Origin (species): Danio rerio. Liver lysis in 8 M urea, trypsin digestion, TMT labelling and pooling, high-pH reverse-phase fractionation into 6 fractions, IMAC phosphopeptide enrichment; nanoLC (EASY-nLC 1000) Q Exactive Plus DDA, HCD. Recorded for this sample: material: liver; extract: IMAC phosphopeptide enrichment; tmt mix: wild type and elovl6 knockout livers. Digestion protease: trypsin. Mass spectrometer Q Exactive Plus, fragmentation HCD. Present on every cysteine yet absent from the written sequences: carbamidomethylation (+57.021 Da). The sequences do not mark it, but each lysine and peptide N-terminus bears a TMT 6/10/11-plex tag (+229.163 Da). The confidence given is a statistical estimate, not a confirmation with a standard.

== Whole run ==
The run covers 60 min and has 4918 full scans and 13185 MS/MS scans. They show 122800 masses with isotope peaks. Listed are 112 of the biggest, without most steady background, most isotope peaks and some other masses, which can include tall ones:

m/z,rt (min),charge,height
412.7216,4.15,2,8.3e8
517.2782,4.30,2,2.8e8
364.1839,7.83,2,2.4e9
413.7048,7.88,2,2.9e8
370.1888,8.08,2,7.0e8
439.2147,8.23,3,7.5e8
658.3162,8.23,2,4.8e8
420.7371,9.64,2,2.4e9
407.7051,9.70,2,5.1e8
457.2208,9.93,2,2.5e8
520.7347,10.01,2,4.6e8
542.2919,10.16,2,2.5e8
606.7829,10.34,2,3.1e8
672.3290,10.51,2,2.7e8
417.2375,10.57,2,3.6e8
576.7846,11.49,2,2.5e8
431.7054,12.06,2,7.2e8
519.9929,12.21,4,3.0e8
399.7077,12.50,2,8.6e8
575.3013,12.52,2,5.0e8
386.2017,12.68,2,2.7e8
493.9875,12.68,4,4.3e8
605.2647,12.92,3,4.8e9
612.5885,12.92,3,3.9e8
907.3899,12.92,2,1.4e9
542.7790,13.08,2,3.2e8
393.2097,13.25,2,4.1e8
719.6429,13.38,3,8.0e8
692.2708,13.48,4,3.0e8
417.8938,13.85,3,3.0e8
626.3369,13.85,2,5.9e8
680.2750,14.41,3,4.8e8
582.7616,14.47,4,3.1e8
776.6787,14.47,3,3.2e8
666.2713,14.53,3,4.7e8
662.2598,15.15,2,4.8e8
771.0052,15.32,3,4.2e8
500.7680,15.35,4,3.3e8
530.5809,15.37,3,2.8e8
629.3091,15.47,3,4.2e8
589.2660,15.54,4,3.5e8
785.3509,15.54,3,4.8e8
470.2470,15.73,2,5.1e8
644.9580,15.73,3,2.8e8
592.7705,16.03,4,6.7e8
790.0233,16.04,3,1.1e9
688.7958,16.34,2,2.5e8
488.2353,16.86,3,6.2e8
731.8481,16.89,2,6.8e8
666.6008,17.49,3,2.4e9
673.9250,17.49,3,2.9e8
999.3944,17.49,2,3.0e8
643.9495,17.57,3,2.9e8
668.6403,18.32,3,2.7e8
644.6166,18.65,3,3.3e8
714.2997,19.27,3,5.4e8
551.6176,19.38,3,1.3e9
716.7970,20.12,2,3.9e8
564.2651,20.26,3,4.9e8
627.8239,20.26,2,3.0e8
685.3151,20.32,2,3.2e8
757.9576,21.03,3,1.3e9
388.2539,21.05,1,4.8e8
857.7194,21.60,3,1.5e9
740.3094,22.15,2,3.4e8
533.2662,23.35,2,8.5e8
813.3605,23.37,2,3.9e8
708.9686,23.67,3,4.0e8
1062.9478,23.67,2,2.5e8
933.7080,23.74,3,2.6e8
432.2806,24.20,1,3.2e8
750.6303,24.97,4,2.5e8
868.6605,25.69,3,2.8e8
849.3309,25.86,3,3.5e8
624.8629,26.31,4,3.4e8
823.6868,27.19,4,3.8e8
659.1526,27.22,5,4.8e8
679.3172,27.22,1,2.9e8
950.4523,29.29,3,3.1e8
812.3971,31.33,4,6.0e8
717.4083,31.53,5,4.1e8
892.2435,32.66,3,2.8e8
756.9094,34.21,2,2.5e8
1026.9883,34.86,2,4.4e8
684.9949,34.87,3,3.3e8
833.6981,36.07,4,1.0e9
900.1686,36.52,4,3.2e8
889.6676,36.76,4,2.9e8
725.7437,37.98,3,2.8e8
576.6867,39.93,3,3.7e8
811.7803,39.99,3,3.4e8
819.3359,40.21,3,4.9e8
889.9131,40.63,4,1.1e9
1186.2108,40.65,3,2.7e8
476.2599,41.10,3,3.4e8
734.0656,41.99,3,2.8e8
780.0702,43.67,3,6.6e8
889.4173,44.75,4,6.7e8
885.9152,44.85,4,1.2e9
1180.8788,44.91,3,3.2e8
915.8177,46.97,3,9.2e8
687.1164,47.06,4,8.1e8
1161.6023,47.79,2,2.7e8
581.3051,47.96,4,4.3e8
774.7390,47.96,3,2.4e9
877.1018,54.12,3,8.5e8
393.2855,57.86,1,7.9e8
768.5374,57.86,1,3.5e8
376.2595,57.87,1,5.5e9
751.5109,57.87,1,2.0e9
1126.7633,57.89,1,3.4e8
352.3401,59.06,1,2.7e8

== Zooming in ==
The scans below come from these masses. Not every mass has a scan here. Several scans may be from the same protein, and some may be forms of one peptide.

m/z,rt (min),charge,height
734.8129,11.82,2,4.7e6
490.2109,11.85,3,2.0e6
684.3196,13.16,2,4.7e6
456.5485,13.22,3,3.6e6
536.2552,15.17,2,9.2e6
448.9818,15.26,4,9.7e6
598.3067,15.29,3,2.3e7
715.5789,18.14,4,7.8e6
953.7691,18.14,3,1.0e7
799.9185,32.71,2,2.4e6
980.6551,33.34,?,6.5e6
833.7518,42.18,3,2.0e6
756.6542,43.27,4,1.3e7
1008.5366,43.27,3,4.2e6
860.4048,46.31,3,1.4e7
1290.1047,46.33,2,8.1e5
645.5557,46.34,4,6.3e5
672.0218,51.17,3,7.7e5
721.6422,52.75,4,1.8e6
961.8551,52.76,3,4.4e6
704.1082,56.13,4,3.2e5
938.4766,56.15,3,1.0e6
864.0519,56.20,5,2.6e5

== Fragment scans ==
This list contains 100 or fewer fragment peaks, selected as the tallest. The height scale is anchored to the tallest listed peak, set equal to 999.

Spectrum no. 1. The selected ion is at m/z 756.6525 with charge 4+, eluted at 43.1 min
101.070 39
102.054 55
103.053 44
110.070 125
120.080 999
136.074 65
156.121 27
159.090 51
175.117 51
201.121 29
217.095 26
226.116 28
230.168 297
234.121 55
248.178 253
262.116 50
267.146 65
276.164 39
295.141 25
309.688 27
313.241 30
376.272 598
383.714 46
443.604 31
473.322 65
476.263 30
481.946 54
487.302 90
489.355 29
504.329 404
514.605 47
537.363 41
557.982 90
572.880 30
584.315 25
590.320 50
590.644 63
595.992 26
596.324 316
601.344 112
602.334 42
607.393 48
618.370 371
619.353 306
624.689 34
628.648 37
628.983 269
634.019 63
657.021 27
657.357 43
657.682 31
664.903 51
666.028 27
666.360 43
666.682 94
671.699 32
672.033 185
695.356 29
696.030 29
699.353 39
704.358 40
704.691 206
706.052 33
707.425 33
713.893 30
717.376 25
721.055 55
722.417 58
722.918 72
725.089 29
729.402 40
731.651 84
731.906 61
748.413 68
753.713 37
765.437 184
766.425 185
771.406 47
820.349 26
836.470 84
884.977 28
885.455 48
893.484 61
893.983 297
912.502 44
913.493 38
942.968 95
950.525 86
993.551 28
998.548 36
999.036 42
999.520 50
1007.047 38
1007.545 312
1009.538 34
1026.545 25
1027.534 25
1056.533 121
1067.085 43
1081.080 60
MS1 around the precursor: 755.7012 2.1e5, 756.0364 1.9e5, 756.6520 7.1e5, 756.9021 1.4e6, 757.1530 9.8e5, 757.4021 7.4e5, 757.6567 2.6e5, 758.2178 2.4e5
Labelled peaks: 101.070 is imm Q, 102.054 is imm E, 120.080 is imm F, 230.168 is whole tag, 234.121 is NF-CO internal, 262.116 is NF internal, 267.146 is FF-CO internal, 295.141 is FF internal, 309.688 is y3²⁺, 376.272 is y1, 476.263 is b6³⁺, 487.302 is y2-NH3, 504.329 is y2, 514.605 is b7³⁺, 537.363 is b3²⁺, 572.880 is b4²⁺, 590.644 is b9³⁺, 601.344 is y3-NH3, 607.393 is b5-H3PO4²⁺, 618.370 is y3, 628.983 is b10³⁺, 664.903 is b6-H3PO4²⁺, 666.682 is b11³⁺, 704.691 is b12³⁺, 713.893 is b6²⁺, 722.417 is b7-H3PO4²⁺, 722.918 is b7-H3PO4²⁺ isotope, 748.413 is y4-NH3, 753.713 is b13³⁺, 765.437 is y4, 771.406 is b7²⁺, 836.470 is b9-H3PO4²⁺, 885.455 is b9²⁺, 893.983 is b10-H3PO4²⁺, 912.502 is y5, 942.968 is b10²⁺, 950.525 is b11-H3PO4²⁺, 999.520 is b11²⁺, 1007.545 is b12-H3PO4²⁺, 1026.545 is y6, 1056.533 is b12²⁺, 1081.080 is b13-H3PO4²⁺
ID: KKEAS(+79.97)DDLDDLNFFNQK
Est. probability: 0.99
From: Eukaryotic translation initiation factor 2 subunit 2 (eif2s2, Q6NY78)

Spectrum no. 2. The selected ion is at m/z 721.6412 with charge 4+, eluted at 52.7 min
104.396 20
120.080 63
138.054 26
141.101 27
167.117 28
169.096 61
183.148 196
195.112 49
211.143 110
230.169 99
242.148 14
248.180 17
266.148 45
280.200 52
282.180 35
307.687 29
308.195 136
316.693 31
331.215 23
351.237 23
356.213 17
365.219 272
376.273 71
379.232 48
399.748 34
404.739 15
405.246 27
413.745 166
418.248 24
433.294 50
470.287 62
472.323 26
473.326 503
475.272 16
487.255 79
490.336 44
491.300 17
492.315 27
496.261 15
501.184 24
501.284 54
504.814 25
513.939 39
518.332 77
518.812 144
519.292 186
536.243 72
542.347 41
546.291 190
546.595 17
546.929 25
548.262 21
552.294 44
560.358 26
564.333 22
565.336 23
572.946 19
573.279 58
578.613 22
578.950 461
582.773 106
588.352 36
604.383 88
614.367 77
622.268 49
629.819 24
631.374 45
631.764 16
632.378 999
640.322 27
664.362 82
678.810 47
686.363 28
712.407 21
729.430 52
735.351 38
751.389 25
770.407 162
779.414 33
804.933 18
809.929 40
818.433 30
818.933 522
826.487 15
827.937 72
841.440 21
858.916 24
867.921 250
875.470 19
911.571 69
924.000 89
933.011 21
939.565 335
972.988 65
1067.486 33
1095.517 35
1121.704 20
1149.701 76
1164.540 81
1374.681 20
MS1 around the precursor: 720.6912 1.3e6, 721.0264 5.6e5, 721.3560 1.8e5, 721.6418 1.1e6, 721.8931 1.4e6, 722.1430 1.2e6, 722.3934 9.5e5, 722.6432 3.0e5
Labelled peaks: 141.101 is PA-CO internal, 167.117 is PP-CO internal, 169.096 is PA internal, 183.148 is LP-CO internal, 195.112 is PP internal, 211.143 is LP internal, 230.169 is whole tag, 266.148 is PPA internal, 282.180 is PAL internal, 308.195 is LPP internal, 331.215 is b1, 376.273 is y1, 379.232 is LPPA internal, 405.246 is PPLP internal, 418.248 is b2, 473.326 is y2, 487.255 is y6-H3PO4²⁺, 491.300 is a3, 492.315 is PPALL internal, 501.284 is b3-H2O, 518.332 is PPLPL internal, 519.292 is b3, 536.243 is y6²⁺, 542.347 is y3-H3PO4, 546.595 is y12³⁺, 546.929 is y12³⁺ isotope, 573.279 is y8-H3PO4²⁺, 578.950 is y13³⁺, 604.383 is a4, 614.367 is b4-H2O, 622.268 is y8²⁺, 629.819 is y9-H3PO4²⁺, 632.378 is b4, 640.322 is y3, 678.810 is y9²⁺, 686.363 is y10-H3PO4²⁺, 729.430 is b5, 735.351 is y10²⁺, 751.389 is y18³⁺, 770.407 is y12-H3PO4²⁺, 818.933 is y13-H3PO4²⁺, 826.487 is b6, 858.916 is y13-H2O²⁺, 867.921 is y13²⁺, 875.470 is y14-H3PO4²⁺, 911.571 is a7, 924.000 is y15-H3PO4²⁺, 939.565 is b7, 972.988 is y15²⁺, 1121.704 is a9, 1149.701 is b9
ID: TSTLPPLPLPPALLGDCRDS(+79.97)PK
Est. probability: 0.99
From: Cyclin-dependent kinase 12 (cdk12, F1R6Y1)

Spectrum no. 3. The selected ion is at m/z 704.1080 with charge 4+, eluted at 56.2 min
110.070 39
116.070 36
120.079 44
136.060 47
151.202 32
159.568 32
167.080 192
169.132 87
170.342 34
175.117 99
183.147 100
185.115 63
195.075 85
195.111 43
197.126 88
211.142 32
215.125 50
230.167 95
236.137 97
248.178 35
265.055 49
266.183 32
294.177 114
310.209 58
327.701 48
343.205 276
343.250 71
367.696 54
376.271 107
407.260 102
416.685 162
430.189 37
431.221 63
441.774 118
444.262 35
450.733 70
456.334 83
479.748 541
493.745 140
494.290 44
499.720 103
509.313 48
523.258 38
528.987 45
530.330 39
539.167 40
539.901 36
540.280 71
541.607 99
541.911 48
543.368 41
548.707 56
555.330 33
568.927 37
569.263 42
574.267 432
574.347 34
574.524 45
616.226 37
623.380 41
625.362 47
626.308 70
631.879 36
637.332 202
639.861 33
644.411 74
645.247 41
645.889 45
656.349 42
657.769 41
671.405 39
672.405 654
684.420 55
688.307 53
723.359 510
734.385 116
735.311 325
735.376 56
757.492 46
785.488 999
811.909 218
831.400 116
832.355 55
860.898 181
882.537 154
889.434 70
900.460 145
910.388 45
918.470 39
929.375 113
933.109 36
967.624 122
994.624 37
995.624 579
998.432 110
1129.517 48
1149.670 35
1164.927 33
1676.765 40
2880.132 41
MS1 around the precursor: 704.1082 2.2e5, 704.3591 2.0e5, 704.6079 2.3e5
Labelled peaks: 169.132 is PV-CO internal, 175.117 is y1, 183.147 is LP-CO internal, 195.111 is PP internal, 197.126 is PV internal, 211.142 is LP internal, 230.167 is whole tag, 265.055 is PS(+79.97) internal, 294.177 is PPV internal, 310.209 is PVL internal, 343.205 is y3, 343.250 is b1, 367.696 is y7-H3PO4²⁺, 407.260 is LPPV internal, 416.685 is y7²⁺, 456.334 is b2, 494.290 is PPVLS internal, 499.720 is y9-H3PO4²⁺, 540.280 is y5-H3PO4, 543.368 is b3, 548.707 is y9²⁺, 637.332 is y6-H3PO4, 644.411 is a4, 657.769 is y13-H3PO4²⁺, 672.405 is b4, 734.385 is y7-H3PO4, 735.311 is y6, 757.492 is a5, 785.488 is b5, 832.355 is y7, 860.898 is y17-H3PO4²⁺, 882.537 is b6, 967.624 is a7, 995.624 is b7, 998.432 is y9-H3PO4
ID: LLSELPLPPVLSGGDPS(+79.97)PPQS(+79.97)PAR
Est. probability: 0.98
From: Cyclin-dependent kinase 12 (cdk12, F1R6Y1)

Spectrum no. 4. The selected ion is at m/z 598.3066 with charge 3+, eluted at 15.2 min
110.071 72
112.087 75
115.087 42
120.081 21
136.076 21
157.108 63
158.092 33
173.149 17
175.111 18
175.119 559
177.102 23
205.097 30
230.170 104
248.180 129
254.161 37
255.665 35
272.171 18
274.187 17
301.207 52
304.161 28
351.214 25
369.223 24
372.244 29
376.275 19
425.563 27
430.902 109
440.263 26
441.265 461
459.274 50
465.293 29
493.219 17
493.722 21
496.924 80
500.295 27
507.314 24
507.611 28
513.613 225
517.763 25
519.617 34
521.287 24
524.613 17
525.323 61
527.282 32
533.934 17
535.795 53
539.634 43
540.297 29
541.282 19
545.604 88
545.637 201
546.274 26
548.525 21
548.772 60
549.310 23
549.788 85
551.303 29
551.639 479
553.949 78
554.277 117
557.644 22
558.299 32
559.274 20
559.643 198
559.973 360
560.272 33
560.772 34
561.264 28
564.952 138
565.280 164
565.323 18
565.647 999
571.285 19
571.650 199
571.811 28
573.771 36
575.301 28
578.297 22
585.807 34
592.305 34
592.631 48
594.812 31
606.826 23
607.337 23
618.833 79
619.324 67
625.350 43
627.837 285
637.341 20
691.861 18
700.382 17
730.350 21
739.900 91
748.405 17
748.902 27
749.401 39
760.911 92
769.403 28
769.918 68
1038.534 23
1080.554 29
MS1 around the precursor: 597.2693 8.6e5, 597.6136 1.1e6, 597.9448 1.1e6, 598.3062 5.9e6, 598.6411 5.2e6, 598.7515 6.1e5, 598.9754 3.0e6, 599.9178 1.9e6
Labelled peaks: 112.087 is imm R-NH3, 136.076 is imm Y, 157.108 is y1-H2O, 158.092 is y1-NH3, 175.119 is y1, 230.170 is whole tag, 301.207 is b1, 351.214 is PPR internal, 372.244 is b2, 441.265 is b3-H2O, 459.274 is b3, 507.314 is y4-H2O, 521.287 is b8-H3PO4²⁺, 525.323 is y4, 527.282 is y8-NH3²⁺, 535.795 is y8²⁺, 561.264 is b8-H2O²⁺, 565.647 is parent-H3PO4³⁺, 585.807 is b9-H3PO4²⁺, 592.305 is parent-H2O³⁺, 592.631 is parent-NH3³⁺, 618.833 is y10-H3PO4²⁺, 625.350 is b5-H3PO4, 637.341 is y5-NH3, 760.911 is b12-H3PO4²⁺
ID: AASPS(+79.97)PYREPPRR
Est. probability: 0.65
Other candidates: AAS(+79.97)PSPYREPPRR (0.35)
From: Cyclin-dependent kinase 12 (cdk12, F1R6Y1)

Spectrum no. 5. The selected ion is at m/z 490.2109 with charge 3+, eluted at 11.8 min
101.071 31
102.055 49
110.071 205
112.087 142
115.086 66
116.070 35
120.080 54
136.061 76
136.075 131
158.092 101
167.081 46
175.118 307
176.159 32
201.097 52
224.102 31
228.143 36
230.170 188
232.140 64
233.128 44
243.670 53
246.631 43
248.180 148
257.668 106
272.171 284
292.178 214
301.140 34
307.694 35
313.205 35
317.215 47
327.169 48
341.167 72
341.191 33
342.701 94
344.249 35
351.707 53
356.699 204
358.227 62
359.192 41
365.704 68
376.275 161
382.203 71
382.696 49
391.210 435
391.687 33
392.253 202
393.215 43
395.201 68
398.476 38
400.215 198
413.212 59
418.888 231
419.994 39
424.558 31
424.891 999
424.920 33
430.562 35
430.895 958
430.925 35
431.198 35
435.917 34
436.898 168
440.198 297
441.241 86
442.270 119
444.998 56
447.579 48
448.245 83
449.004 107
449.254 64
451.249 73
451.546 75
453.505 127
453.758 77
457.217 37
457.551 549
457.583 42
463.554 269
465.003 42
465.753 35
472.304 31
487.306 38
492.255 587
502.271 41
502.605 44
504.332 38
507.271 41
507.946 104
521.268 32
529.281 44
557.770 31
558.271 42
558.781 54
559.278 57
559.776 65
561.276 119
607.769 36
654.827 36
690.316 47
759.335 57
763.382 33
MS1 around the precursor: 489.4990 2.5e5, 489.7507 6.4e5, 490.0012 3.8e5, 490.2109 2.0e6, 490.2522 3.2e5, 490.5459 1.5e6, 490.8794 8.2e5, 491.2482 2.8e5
Labelled peaks: 101.071 is imm Q, 102.055 is imm E, 112.087 is imm R-NH3, 136.075 is imm Y, 158.092 is y1-NH3, 175.118 is y1, 230.170 is whole tag, 232.140 is y2, 246.631 is y4²⁺, 257.668 is b2²⁺, 292.178 is b3-H3PO4²⁺, 341.167 is b3²⁺, 356.699 is b4-H3PO4²⁺, 358.227 is b1, 395.201 is y3, 440.198 is b5-H3PO4²⁺, 457.551 is parent-H3PO4³⁺, 492.255 is y4, 561.276 is y5-H3PO4, 690.316 is y6-H3PO4
ID: QRS(+79.97)ES(+79.97)PYGR
Est. probability: 0.99
From: Cyclin-dependent kinase 12 (cdk12, F1R6Y1)

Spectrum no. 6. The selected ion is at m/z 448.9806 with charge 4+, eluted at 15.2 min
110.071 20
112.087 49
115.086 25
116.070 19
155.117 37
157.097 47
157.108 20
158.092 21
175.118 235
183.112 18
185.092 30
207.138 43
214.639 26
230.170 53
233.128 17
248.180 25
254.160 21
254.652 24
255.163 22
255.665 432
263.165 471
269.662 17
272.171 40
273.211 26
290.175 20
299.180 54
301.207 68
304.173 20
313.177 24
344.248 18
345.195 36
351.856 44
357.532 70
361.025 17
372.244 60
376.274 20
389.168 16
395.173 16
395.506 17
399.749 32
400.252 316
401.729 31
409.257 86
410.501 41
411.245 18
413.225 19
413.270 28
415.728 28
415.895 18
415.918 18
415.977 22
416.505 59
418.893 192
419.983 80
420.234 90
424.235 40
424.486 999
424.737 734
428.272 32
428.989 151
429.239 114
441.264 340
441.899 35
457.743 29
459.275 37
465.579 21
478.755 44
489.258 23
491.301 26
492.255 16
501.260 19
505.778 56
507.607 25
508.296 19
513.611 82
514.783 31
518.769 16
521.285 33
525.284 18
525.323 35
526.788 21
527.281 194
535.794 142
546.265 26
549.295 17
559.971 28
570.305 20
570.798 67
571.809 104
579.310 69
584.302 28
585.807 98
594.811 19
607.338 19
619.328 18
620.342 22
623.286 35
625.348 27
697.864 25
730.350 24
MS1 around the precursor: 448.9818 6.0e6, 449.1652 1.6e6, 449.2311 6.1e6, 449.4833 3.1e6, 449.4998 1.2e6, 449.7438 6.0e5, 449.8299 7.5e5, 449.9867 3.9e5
Labelled peaks: 112.087 is imm R-NH3, 157.097 is SP-CO internal, 157.108 is y1-H2O, 158.092 is y1-NH3, 175.118 is y1, 185.092 is SP internal, 214.639 is y3²⁺, 230.170 is whole tag, 254.160 is PR internal, 254.652 is y4-NH3²⁺, 263.165 is y4²⁺, 273.211 is a1, 301.207 is b1, 344.248 is a2, 357.532 is y8³⁺, 372.244 is b2, 411.245 is y3-NH3, 424.486 is parent-H3PO4⁴⁺, 424.737 is parent-H3PO4⁴⁺ isotope, 428.272 is y3, 441.264 is b3-H2O, 459.275 is b3, 478.755 is y7-NH3²⁺, 508.296 is y4-NH3, 521.285 is b8-H3PO4²⁺, 525.323 is y4, 526.788 is y8-H2O²⁺, 527.281 is y8-NH3²⁺, 535.794 is y8²⁺, 546.265 is PYRE internal, 570.305 is y9-H3PO4²⁺, 585.807 is b9-H3PO4²⁺, 625.348 is b5-H3PO4, 697.864 is y12-H3PO4²⁺
ID: AASPS(+79.97)PYREPPRR
Est. probability: 0.50
Other candidates: AAS(+79.97)PSPYREPPRR (0.50)
From: Cyclin-dependent kinase 12 (cdk12, F1R6Y1)

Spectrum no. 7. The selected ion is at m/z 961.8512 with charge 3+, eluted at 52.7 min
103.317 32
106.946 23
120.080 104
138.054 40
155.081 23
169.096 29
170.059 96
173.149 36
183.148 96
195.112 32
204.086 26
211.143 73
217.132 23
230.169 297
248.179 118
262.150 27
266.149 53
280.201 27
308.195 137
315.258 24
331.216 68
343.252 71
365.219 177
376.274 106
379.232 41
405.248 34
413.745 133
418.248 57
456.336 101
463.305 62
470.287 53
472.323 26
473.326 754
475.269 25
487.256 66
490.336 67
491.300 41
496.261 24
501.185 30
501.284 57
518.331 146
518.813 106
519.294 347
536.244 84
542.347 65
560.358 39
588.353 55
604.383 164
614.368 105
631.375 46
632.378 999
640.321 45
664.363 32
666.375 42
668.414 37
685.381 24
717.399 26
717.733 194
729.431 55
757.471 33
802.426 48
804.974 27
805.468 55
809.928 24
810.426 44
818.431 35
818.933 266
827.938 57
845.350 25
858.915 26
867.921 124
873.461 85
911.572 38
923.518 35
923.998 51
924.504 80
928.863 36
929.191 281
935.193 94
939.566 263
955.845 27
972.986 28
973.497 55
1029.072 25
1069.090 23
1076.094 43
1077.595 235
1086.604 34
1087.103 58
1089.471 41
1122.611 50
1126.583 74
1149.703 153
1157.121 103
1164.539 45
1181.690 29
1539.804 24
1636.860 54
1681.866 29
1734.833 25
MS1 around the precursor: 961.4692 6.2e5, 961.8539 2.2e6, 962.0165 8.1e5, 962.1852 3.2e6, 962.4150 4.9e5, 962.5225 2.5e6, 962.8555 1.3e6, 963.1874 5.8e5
Same neutral mass as scan 2, at another charge and at about the same time. Shared peaks include that scan's b7, b9, y1, y2, y3, y6²⁺, y13²⁺ and y15²⁺.
Labelled peaks: 169.096 is PA internal, 183.148 is LP-CO internal, 195.112 is PP internal, 211.143 is LP internal, 230.169 is whole tag, 266.149 is PPA internal, 308.195 is LPP internal, 331.216 is b1, 376.274 is y1, 379.232 is LPPA internal, 405.248 is PPLP internal, 418.248 is b2, 473.326 is y2, 487.256 is y6-H3PO4²⁺, 491.300 is a3, 501.284 is b3-H2O, 518.331 is PPLPL internal, 519.294 is b3, 536.244 is y6²⁺, 542.347 is y3-H3PO4, 604.383 is a4, 614.368 is b4-H2O, 632.378 is b4, 640.321 is y3, 729.431 is b5, 818.933 is y13-H3PO4²⁺, 858.915 is y13-H2O²⁺, 867.921 is y13²⁺, 911.572 is a7, 923.998 is y15-H3PO4²⁺, 924.504 is y15-H3PO4²⁺ isotope, 929.191 is parent-H3PO4³⁺, 939.566 is b7, 955.845 is parent-H2O³⁺, 972.986 is y15²⁺, 973.497 is y6-H3PO4, 1029.072 is y17-H3PO4²⁺, 1077.595 is y18-H3PO4²⁺, 1122.611 is b19²⁺, 1126.583 is y18²⁺, 1149.703 is b9, 1157.121 is b20-H3PO4²⁺, 1539.804 is y12-H3PO4, 1636.860 is y13-H3PO4, 1734.833 is y13
ID: TSTLPPLPLPPALLGDCRDS(+79.97)PK
Est. probability: 0.99
From: Cyclin-dependent kinase 12 (cdk12, F1R6Y1)

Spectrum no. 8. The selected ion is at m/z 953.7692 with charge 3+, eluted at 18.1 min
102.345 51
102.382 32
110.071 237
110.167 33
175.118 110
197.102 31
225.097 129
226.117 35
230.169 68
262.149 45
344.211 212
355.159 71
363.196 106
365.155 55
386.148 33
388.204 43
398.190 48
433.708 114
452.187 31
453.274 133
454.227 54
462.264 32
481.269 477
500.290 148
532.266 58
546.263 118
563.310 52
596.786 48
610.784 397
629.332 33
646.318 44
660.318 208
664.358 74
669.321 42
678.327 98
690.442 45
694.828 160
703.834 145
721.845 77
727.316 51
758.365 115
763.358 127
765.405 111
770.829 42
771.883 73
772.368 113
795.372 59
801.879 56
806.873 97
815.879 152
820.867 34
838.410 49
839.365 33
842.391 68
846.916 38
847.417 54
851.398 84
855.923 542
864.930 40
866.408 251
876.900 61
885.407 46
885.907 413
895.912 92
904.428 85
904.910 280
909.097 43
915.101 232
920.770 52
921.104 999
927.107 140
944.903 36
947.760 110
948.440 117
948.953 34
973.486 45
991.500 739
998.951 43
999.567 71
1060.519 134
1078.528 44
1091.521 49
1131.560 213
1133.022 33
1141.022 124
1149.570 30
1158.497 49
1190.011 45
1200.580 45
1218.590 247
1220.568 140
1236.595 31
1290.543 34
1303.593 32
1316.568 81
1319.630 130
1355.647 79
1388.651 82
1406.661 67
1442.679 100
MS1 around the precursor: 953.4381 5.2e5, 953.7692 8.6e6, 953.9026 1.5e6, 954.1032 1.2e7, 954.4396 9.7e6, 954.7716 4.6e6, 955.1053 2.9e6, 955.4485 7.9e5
Labelled peaks: 110.071 is imm H, 175.118 is y1, 197.102 is SH-CO internal, 225.097 is SH internal, 226.117 is PQ internal, 230.169 is whole tag, 262.149 is y2, 344.211 is b1, 355.159 is PQE internal, 363.196 is y3, 386.148 is PGCA internal, 398.190 is b5²⁺, 433.708 is b6²⁺, 453.274 is a2, 454.227 is PQEV internal, 462.264 is y4, 481.269 is b2, 546.263 is b8²⁺, 563.310 is y5, 610.784 is b9²⁺, 660.318 is b10²⁺, 664.358 is y6, 678.327 is y13-H3PO4²⁺, 694.828 is b11-H2O²⁺, 703.834 is b11²⁺, 721.845 is y14-H3PO4²⁺, 727.316 is y13²⁺, 763.358 is b12-H2O²⁺, 765.405 is y7, 770.829 is y14²⁺, 772.368 is b12²⁺, 795.372 is b5, 806.873 is b13-H2O²⁺, 815.879 is b13²⁺, 838.410 is a6, 839.365 is y23³⁺, 842.391 is b14-H2O²⁺, 851.398 is b14²⁺, 866.408 is b6, 885.907 is b15-H3PO4²⁺, 921.104 is parent-H3PO4³⁺, 947.760 is parent-H2O³⁺, 973.486 is y9-H2O, 991.500 is y9, 998.951 is b17-H3PO4²⁺, 1060.519 is y10-H3PO4, 1091.521 is b8, 1131.560 is y11-H3PO4, 1141.022 is y22-H3PO4²⁺, 1158.497 is y10, 1190.011 is y22²⁺, 1218.590 is y12-H3PO4, 1220.568 is b9, 1316.568 is y12, 1319.630 is b10, 1355.647 is y13-H3PO4, 1388.651 is b11-H2O, 1406.661 is b11, 1442.679 is y14-H3PO4
ID: NHPGCAPQEVSHSAS(+79.97)PETTTVTSR
Est. probability: 0.99
From: Zinc finger and BTB domain-containing 37 (zbtb37, Q1LV62)

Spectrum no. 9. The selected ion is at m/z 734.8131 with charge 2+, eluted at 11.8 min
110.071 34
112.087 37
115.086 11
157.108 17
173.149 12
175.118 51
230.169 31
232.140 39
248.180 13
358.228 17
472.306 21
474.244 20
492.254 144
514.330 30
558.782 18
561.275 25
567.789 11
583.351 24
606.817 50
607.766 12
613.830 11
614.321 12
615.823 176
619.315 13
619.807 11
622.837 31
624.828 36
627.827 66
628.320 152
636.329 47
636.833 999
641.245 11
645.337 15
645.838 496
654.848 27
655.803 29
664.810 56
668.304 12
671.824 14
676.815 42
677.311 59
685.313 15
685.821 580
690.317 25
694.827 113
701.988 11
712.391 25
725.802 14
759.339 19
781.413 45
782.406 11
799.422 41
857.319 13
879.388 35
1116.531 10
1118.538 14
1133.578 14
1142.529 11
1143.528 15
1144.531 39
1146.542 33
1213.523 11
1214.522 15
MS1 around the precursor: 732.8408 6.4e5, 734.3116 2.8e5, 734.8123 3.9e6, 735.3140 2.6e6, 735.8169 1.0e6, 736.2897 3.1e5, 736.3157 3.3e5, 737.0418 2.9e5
Same neutral mass as scan 5, in a different charge state and at about the same time. The peaks in common include that scan's b1, y1, y2 and y4.
Labelled peaks: 112.087 is imm R-NH3, 157.108 is y1-H2O, 175.118 is y1, 230.169 is whole tag, 232.140 is y2, 358.228 is b1, 474.244 is y4-H2O, 492.254 is y4, 514.330 is b2, 561.275 is y5-H3PO4, 583.351 is b3-H3PO4, 641.245 is y5-H2O, 685.821 is parent-H3PO4²⁺, 690.317 is y6-H3PO4, 712.391 is b4-H3PO4, 725.802 is parent-H2O²⁺, 857.319 is y7-H3PO4, 879.388 is b5-H3PO4
ID: QRS(+79.97)ES(+79.97)PYGR
Est. probability: 0.99
From: Cyclin-dependent kinase 12 (cdk12, F1R6Y1)

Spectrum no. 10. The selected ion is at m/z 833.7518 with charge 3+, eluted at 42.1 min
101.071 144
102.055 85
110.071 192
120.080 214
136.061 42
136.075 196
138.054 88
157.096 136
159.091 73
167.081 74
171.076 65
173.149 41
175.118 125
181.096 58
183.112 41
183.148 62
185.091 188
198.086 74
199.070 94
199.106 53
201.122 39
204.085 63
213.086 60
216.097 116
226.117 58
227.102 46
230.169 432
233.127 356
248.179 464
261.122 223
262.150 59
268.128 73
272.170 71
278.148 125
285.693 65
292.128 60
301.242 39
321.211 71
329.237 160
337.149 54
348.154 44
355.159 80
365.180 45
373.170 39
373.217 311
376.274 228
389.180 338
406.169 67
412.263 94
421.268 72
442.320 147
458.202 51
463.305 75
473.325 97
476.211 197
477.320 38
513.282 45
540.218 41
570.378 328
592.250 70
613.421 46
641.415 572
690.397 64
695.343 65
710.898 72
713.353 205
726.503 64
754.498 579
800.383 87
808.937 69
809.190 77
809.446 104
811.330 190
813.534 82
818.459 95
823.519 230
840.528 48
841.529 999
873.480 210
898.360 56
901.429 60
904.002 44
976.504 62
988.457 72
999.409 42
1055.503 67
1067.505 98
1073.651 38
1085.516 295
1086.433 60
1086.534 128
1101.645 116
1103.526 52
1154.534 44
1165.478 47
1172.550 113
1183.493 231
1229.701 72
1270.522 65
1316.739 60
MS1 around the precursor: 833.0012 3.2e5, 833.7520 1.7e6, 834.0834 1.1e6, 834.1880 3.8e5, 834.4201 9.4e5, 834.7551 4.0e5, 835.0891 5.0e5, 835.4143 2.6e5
Labelled peaks: 101.071 is imm Q, 136.075 is imm Y, 157.096 is SP-CO internal, 167.081 is SP-H2O internal, 175.118 is y1, 181.096 is PT-H2O internal, 183.112 is LS-H2O internal, 185.091 is SP internal, 198.086 is QS-H2O internal, 199.106 is PT internal, 201.122 is LS internal, 216.097 is QS internal, 230.169 is whole tag, 233.127 is PY-CO internal, 261.122 is PY internal, 292.128 is YQ internal, 301.242 is a1, 329.237 is b1, 348.154 is SPY internal, 373.170 is SPST internal, 373.217 is y3, 389.180 is PYQ internal, 406.169 is y7²⁺, 442.320 is b2, 476.211 is SPYQ internal, 540.218 is y4, 570.378 is b3, 592.250 is y11²⁺, 613.421 is a4, 641.415 is b4, 713.353 is y7-H3PO4, 726.503 is a5, 754.498 is b5, 800.383 is y8-H3PO4, 811.330 is y7, 813.534 is a6, 823.519 is b6-H2O, 841.529 is b6, 898.360 is y8, 901.429 is y9-H3PO4, 988.457 is y10-H3PO4, 999.409 is y9, 1073.651 is a8, 1085.516 is y11-H3PO4, 1086.433 is y10, 1101.645 is b8, 1165.478 is y11-H2O, 1172.550 is y12-H3PO4, 1183.493 is y11, 1229.701 is b9, 1270.522 is y12, 1316.739 is b10
ID: VLQALSPYQSPSTSPSSS(+79.97)PTR
Est. probability: 0.90
Other candidates: VLQALSPYQSPSTSPSS(+79.97)SPTR (0.05)
From: choline-phosphate cytidylyltransferase (pcyt1bb, A0A0R4IKK6)

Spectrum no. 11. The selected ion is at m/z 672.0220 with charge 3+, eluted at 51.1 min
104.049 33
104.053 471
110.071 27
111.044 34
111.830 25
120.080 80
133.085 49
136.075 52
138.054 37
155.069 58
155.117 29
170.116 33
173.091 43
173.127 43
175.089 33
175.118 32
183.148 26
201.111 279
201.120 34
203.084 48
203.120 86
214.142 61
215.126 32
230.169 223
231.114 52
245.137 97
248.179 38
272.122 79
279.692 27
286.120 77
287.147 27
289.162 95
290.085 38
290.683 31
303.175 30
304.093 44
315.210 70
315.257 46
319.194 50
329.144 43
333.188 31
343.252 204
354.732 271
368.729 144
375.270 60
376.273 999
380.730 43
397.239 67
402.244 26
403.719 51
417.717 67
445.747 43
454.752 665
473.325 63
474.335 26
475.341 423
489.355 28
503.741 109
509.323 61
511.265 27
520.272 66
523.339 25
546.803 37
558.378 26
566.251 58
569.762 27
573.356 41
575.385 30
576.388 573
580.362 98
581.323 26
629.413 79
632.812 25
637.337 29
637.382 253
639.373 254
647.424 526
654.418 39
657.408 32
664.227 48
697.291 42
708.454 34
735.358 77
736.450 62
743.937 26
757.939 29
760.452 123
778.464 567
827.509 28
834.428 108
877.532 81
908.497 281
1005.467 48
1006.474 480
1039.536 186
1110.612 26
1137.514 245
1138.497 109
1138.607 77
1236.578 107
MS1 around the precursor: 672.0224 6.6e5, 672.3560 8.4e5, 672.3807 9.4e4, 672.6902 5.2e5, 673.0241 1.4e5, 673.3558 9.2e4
Labelled peaks: 104.053 is imm M, 173.091 is AT internal, 173.127 is TV-CO internal, 175.089 is MA-CO internal, 201.120 is TV internal, 203.084 is MA internal, 203.120 is MV-CO internal, 230.169 is whole tag, 231.114 is MV internal, 272.122 is VGD internal, 279.692 is y3-H2O²⁺, 304.093 is GDM internal, 315.210 is y4-H2O²⁺, 315.257 is a1, 329.144 is GVGD internal, 343.252 is b1, 376.273 is y1, 380.730 is y5-H2O²⁺, 475.341 is y2, 509.323 is b3-H3PO4, 558.378 is y3-H2O, 576.388 is y3, 580.362 is b4-H3PO4, 629.413 is y4-H2O, 637.382 is b5-H3PO4, 647.424 is y4, 735.358 is b5, 736.450 is b6-H3PO4, 760.452 is y5-H2O, 778.464 is y5, 834.428 is b6, 877.532 is y6, 908.497 is b8-H3PO4, 1006.474 is b8, 1039.536 is b9-H3PO4, 1137.514 is b9, 1138.607 is b10-H3PO4, 1236.578 is b10
ID: LPS(+79.97)AGVGDMVMATVK
Est. probability: 0.99
From: Large ribosomal subunit protein uL14 (rpl23, Q6PC14)

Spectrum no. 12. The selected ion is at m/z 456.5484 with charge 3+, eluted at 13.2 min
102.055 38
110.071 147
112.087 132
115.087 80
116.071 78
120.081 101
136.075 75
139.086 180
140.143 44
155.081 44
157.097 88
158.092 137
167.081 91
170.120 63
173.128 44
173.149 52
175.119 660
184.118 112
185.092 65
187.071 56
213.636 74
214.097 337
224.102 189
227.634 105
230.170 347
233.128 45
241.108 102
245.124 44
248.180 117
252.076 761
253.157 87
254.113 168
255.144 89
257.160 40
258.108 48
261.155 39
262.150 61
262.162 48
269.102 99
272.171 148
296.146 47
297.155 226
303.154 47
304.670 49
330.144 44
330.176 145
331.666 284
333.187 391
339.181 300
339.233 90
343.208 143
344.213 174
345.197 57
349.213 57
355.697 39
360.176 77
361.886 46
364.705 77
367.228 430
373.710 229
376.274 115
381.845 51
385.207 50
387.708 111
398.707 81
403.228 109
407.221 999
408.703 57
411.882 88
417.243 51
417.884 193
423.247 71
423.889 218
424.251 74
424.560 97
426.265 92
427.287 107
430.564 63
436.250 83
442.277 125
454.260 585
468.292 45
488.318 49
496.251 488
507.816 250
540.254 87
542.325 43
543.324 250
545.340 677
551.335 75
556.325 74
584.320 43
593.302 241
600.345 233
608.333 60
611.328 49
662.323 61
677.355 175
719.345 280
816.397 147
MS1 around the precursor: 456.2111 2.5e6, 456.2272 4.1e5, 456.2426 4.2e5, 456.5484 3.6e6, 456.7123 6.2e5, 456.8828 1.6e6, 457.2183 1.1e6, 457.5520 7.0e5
Labelled peaks: 110.071 is imm H, 112.087 is imm R-NH3, 136.075 is imm Y, 158.092 is y1-NH3, 175.119 is y1, 184.118 is b1²⁺, 227.634 is b2²⁺, 230.170 is whole tag, 245.124 is y2-NH3, 262.150 is y2, 297.155 is y5²⁺, 304.670 is b4²⁺, 331.666 is y6-H3PO4²⁺, 333.187 is y3, 339.181 is b5-H3PO4²⁺, 339.233 is a1, 360.176 is y7-H3PO4²⁺, 367.228 is b1, 387.708 is b6-H3PO4²⁺, 408.703 is y8-H3PO4²⁺, 423.889 is parent-H3PO4³⁺, 426.265 is a2, 436.250 is b2-H2O, 454.260 is b2, 496.251 is y4, 593.302 is y5, 608.333 is b4, 662.323 is y6-H3PO4, 677.355 is b5-H3PO4, 719.345 is y7-H3PO4, 816.397 is y8-H3PO4
ID: HSPGS(+79.97)PYASR
Est. probability: 0.99
From: Cyclin-dependent kinase 12 (cdk12, F1R6Y1)

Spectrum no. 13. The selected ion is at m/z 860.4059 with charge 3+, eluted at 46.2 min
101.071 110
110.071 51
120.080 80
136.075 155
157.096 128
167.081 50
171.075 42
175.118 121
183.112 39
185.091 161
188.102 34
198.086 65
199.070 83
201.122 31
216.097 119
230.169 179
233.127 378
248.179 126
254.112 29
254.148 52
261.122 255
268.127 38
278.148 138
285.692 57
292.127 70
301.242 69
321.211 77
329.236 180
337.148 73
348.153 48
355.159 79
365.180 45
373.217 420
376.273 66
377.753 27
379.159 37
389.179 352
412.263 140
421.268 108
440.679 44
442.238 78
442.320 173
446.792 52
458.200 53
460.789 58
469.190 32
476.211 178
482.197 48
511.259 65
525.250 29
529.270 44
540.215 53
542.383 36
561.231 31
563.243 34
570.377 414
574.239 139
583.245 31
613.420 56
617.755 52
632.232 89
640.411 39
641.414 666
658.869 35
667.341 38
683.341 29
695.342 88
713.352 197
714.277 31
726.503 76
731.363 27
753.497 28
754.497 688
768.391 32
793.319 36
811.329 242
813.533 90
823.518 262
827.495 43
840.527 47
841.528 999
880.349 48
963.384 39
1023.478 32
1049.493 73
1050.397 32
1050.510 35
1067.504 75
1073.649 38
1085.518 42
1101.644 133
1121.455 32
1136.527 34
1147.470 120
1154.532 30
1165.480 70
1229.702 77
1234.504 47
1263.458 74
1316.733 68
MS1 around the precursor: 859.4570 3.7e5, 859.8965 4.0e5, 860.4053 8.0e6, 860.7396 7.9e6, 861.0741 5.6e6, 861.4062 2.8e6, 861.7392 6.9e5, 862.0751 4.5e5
Against scan 10, this peptide measures about 79.96 Da heavier. The peaks in common include that scan's b6, b8, b9, b10, y1, y3, y4 and y7. Moved by the same mass, divided by the ion's charge: scan 10's y11 to 1263.458, y11²⁺ to 632.232.
Labelled peaks: 101.071 is imm Q, 136.075 is imm Y, 157.096 is SP-CO internal, 167.081 is SP-H2O internal, 175.118 is y1, 183.112 is LS-H2O internal, 185.091 is SP internal, 188.102 is QS-CO internal, 198.086 is QS-H2O internal, 201.122 is LS internal, 216.097 is QS internal, 230.169 is whole tag, 233.127 is PY-CO internal, 261.122 is PY internal, 292.127 is YQ internal, 301.242 is a1, 329.236 is b1, 348.153 is SPY internal, 373.217 is y3, 379.159 is YQS internal, 389.179 is PYQ internal, 440.679 is y8-H3PO4²⁺, 442.238 is y4-H3PO4, 442.320 is b2, 476.211 is SPYQ internal, 529.270 is y5-H3PO4, 540.215 is y4, 542.383 is a3, 570.377 is b3, 583.245 is y11-H3PO4²⁺, 613.420 is a4, 632.232 is y11²⁺, 641.414 is b4, 713.352 is y7-H3PO4, 714.277 is y6, 726.503 is a5, 754.497 is b5, 793.319 is y7-H2O, 811.329 is y7, 813.533 is a6, 823.518 is b6-H2O, 841.528 is b6, 880.349 is y8-H3PO4, 1073.649 is a8, 1101.644 is b8, 1165.480 is y11-H3PO4, 1229.702 is b9, 1263.458 is y11, 1316.733 is b10
ID: VLQALSPYQSPSTS(+79.97)PSSS(+79.97)PTR
Est. probability: 0.98
From: choline-phosphate cytidylyltransferase (pcyt1bb, A0A0R4IKK6)

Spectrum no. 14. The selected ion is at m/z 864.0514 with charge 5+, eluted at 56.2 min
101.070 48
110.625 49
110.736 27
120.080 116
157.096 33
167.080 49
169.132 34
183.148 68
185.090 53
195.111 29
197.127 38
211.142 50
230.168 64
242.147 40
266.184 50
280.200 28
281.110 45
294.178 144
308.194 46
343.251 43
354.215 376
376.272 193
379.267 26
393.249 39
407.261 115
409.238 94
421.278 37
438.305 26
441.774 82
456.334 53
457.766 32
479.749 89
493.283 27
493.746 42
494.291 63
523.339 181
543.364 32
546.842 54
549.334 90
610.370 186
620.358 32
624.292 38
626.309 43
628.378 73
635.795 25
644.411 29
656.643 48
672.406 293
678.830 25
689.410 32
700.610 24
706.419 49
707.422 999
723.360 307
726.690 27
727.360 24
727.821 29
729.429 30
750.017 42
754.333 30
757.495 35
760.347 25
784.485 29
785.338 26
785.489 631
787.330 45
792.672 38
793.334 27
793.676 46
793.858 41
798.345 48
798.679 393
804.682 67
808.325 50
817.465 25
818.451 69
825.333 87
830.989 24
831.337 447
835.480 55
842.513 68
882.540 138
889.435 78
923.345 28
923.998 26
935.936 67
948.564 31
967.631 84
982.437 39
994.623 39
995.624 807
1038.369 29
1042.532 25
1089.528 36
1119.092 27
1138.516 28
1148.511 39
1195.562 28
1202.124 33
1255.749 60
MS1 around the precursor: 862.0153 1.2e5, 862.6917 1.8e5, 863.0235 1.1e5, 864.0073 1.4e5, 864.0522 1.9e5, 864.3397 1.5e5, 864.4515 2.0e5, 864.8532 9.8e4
Relative to scan 3, the neutral mass is about 1502.82 Da heavier. The peaks in common include scan 3's b1, b2, b3, b4, b5, b6 and b7.
Labelled peaks: 101.070 is imm Q, 120.080 is imm F, 157.096 is PS-CO internal, 167.080 is PS-H2O internal, 169.132 is PV-CO internal, 183.148 is LP-CO internal, 185.090 is PS internal, 195.111 is PP internal, 197.127 is PV internal, 211.142 is LP internal, 230.168 is whole tag, 242.147 is LQ internal, 294.178 is PPV internal, 308.194 is PLP internal, 343.251 is b1, 354.215 is y4²⁺, 376.272 is y1, 407.261 is LPPV internal, 409.238 is y5-H2O²⁺, 421.278 is LPLP internal, 456.334 is b2, 494.291 is PPVLS internal, 523.339 is y2, 543.364 is b3, 549.334 is PPLLQ internal, 610.370 is y3, 628.378 is y9²⁺, 644.411 is a4, 672.406 is b4, 689.410 is y4-H2O, 707.422 is y4, 757.495 is a5, 785.489 is b5, 817.465 is y5-H2O, 818.451 is y5-NH3, 835.480 is y5, 882.540 is b6, 948.564 is y6, 967.631 is a7, 995.624 is b7, 1119.092 is y18-H3PO4²⁺, 1255.749 is y9
ID: LLSELPLPPVLSGGDPS(+79.97)PPQS(+79.97)PARVS(+79.97)PPLLQPSFK
Est. probability: 0.65
Other candidates: LLSELPLPPVLS(+79.97)GGDPSPPQS(+79.97)PARVS(+79.97)PPLLQPSFK (0.15)
From: Cyclin-dependent kinase 12 (cdk12, F1R6Y1), if the peptide is right

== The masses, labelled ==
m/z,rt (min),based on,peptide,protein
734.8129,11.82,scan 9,QRS(+79.97)ES(+79.97)PYGR,cdk12
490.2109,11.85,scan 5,QRS(+79.97)ES(+79.97)PYGR,cdk12
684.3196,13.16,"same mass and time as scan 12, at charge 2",HSPGS(+79.97)PYASR,cdk12
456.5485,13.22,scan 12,HSPGS(+79.97)PYASR,cdk12
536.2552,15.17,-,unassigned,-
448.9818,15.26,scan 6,AASPS(+79.97)PYREPPRR (site uncertain),cdk12
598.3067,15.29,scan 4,AASPS(+79.97)PYREPPRR (site uncertain),cdk12
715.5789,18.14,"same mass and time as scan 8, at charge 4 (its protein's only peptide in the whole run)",NHPGCAPQEVSHSAS(+79.97)PETTTVTSR,zbtb37 (rests on one peptide)
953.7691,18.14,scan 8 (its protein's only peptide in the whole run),NHPGCAPQEVSHSAS(+79.97)PETTTVTSR,zbtb37 (rests on one peptide)
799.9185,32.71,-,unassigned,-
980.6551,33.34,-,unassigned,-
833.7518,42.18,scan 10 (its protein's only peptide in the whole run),VLQALSPYQSPSTSPSSS(+79.97)PTR (site uncertain),pcyt1bb (rests on one peptide)
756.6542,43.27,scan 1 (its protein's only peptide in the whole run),KKEAS(+79.97)DDLDDLNFFNQK,eif2s2 (rests on one peptide)
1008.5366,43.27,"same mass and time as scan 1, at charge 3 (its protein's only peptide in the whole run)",KKEAS(+79.97)DDLDDLNFFNQK,eif2s2 (rests on one peptide)
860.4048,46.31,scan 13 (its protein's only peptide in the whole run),VLQALSPYQSPSTS(+79.97)PSSS(+79.97)PTR,pcyt1bb (rests on one peptide)
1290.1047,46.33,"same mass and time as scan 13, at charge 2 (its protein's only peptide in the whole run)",VLQALSPYQSPSTS(+79.97)PSSS(+79.97)PTR,pcyt1bb (rests on one peptide)
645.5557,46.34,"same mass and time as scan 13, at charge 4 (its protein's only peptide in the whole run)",VLQALSPYQSPSTS(+79.97)PSSS(+79.97)PTR,pcyt1bb (rests on one peptide)
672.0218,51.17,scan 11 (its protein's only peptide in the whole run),LPS(+79.97)AGVGDMVMATVK,rpl23 (rests on one peptide)
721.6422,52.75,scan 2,TSTLPPLPLPPALLGDCRDS(+79.97)PK,cdk12
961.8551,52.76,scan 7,TSTLPPLPLPPALLGDCRDS(+79.97)PK,cdk12
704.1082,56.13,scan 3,LLSELPLPPVLSGGDPS(+79.97)PPQS(+79.97)PAR,cdk12
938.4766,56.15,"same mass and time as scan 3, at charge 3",LLSELPLPPVLSGGDPS(+79.97)PPQS(+79.97)PAR,cdk12
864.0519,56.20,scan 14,LLSELPLPPVLSGGDPS(+79.97)PPQS(+79.97)PARVS(+79.97)PPLLQPSFK (uncertain),"cdk12, if the peptide is right"

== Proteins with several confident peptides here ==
- Scans 2, 3, 4, 5, 6, 7, 9 and 12: 5 peptides of Cyclin-dependent kinase 12 (cdk12, F1R6Y1). These scans cover residues 296-308, 311-319, 337-346, 565-586 and 613-636 of its 1293 residues. Scan 14 may belong here too.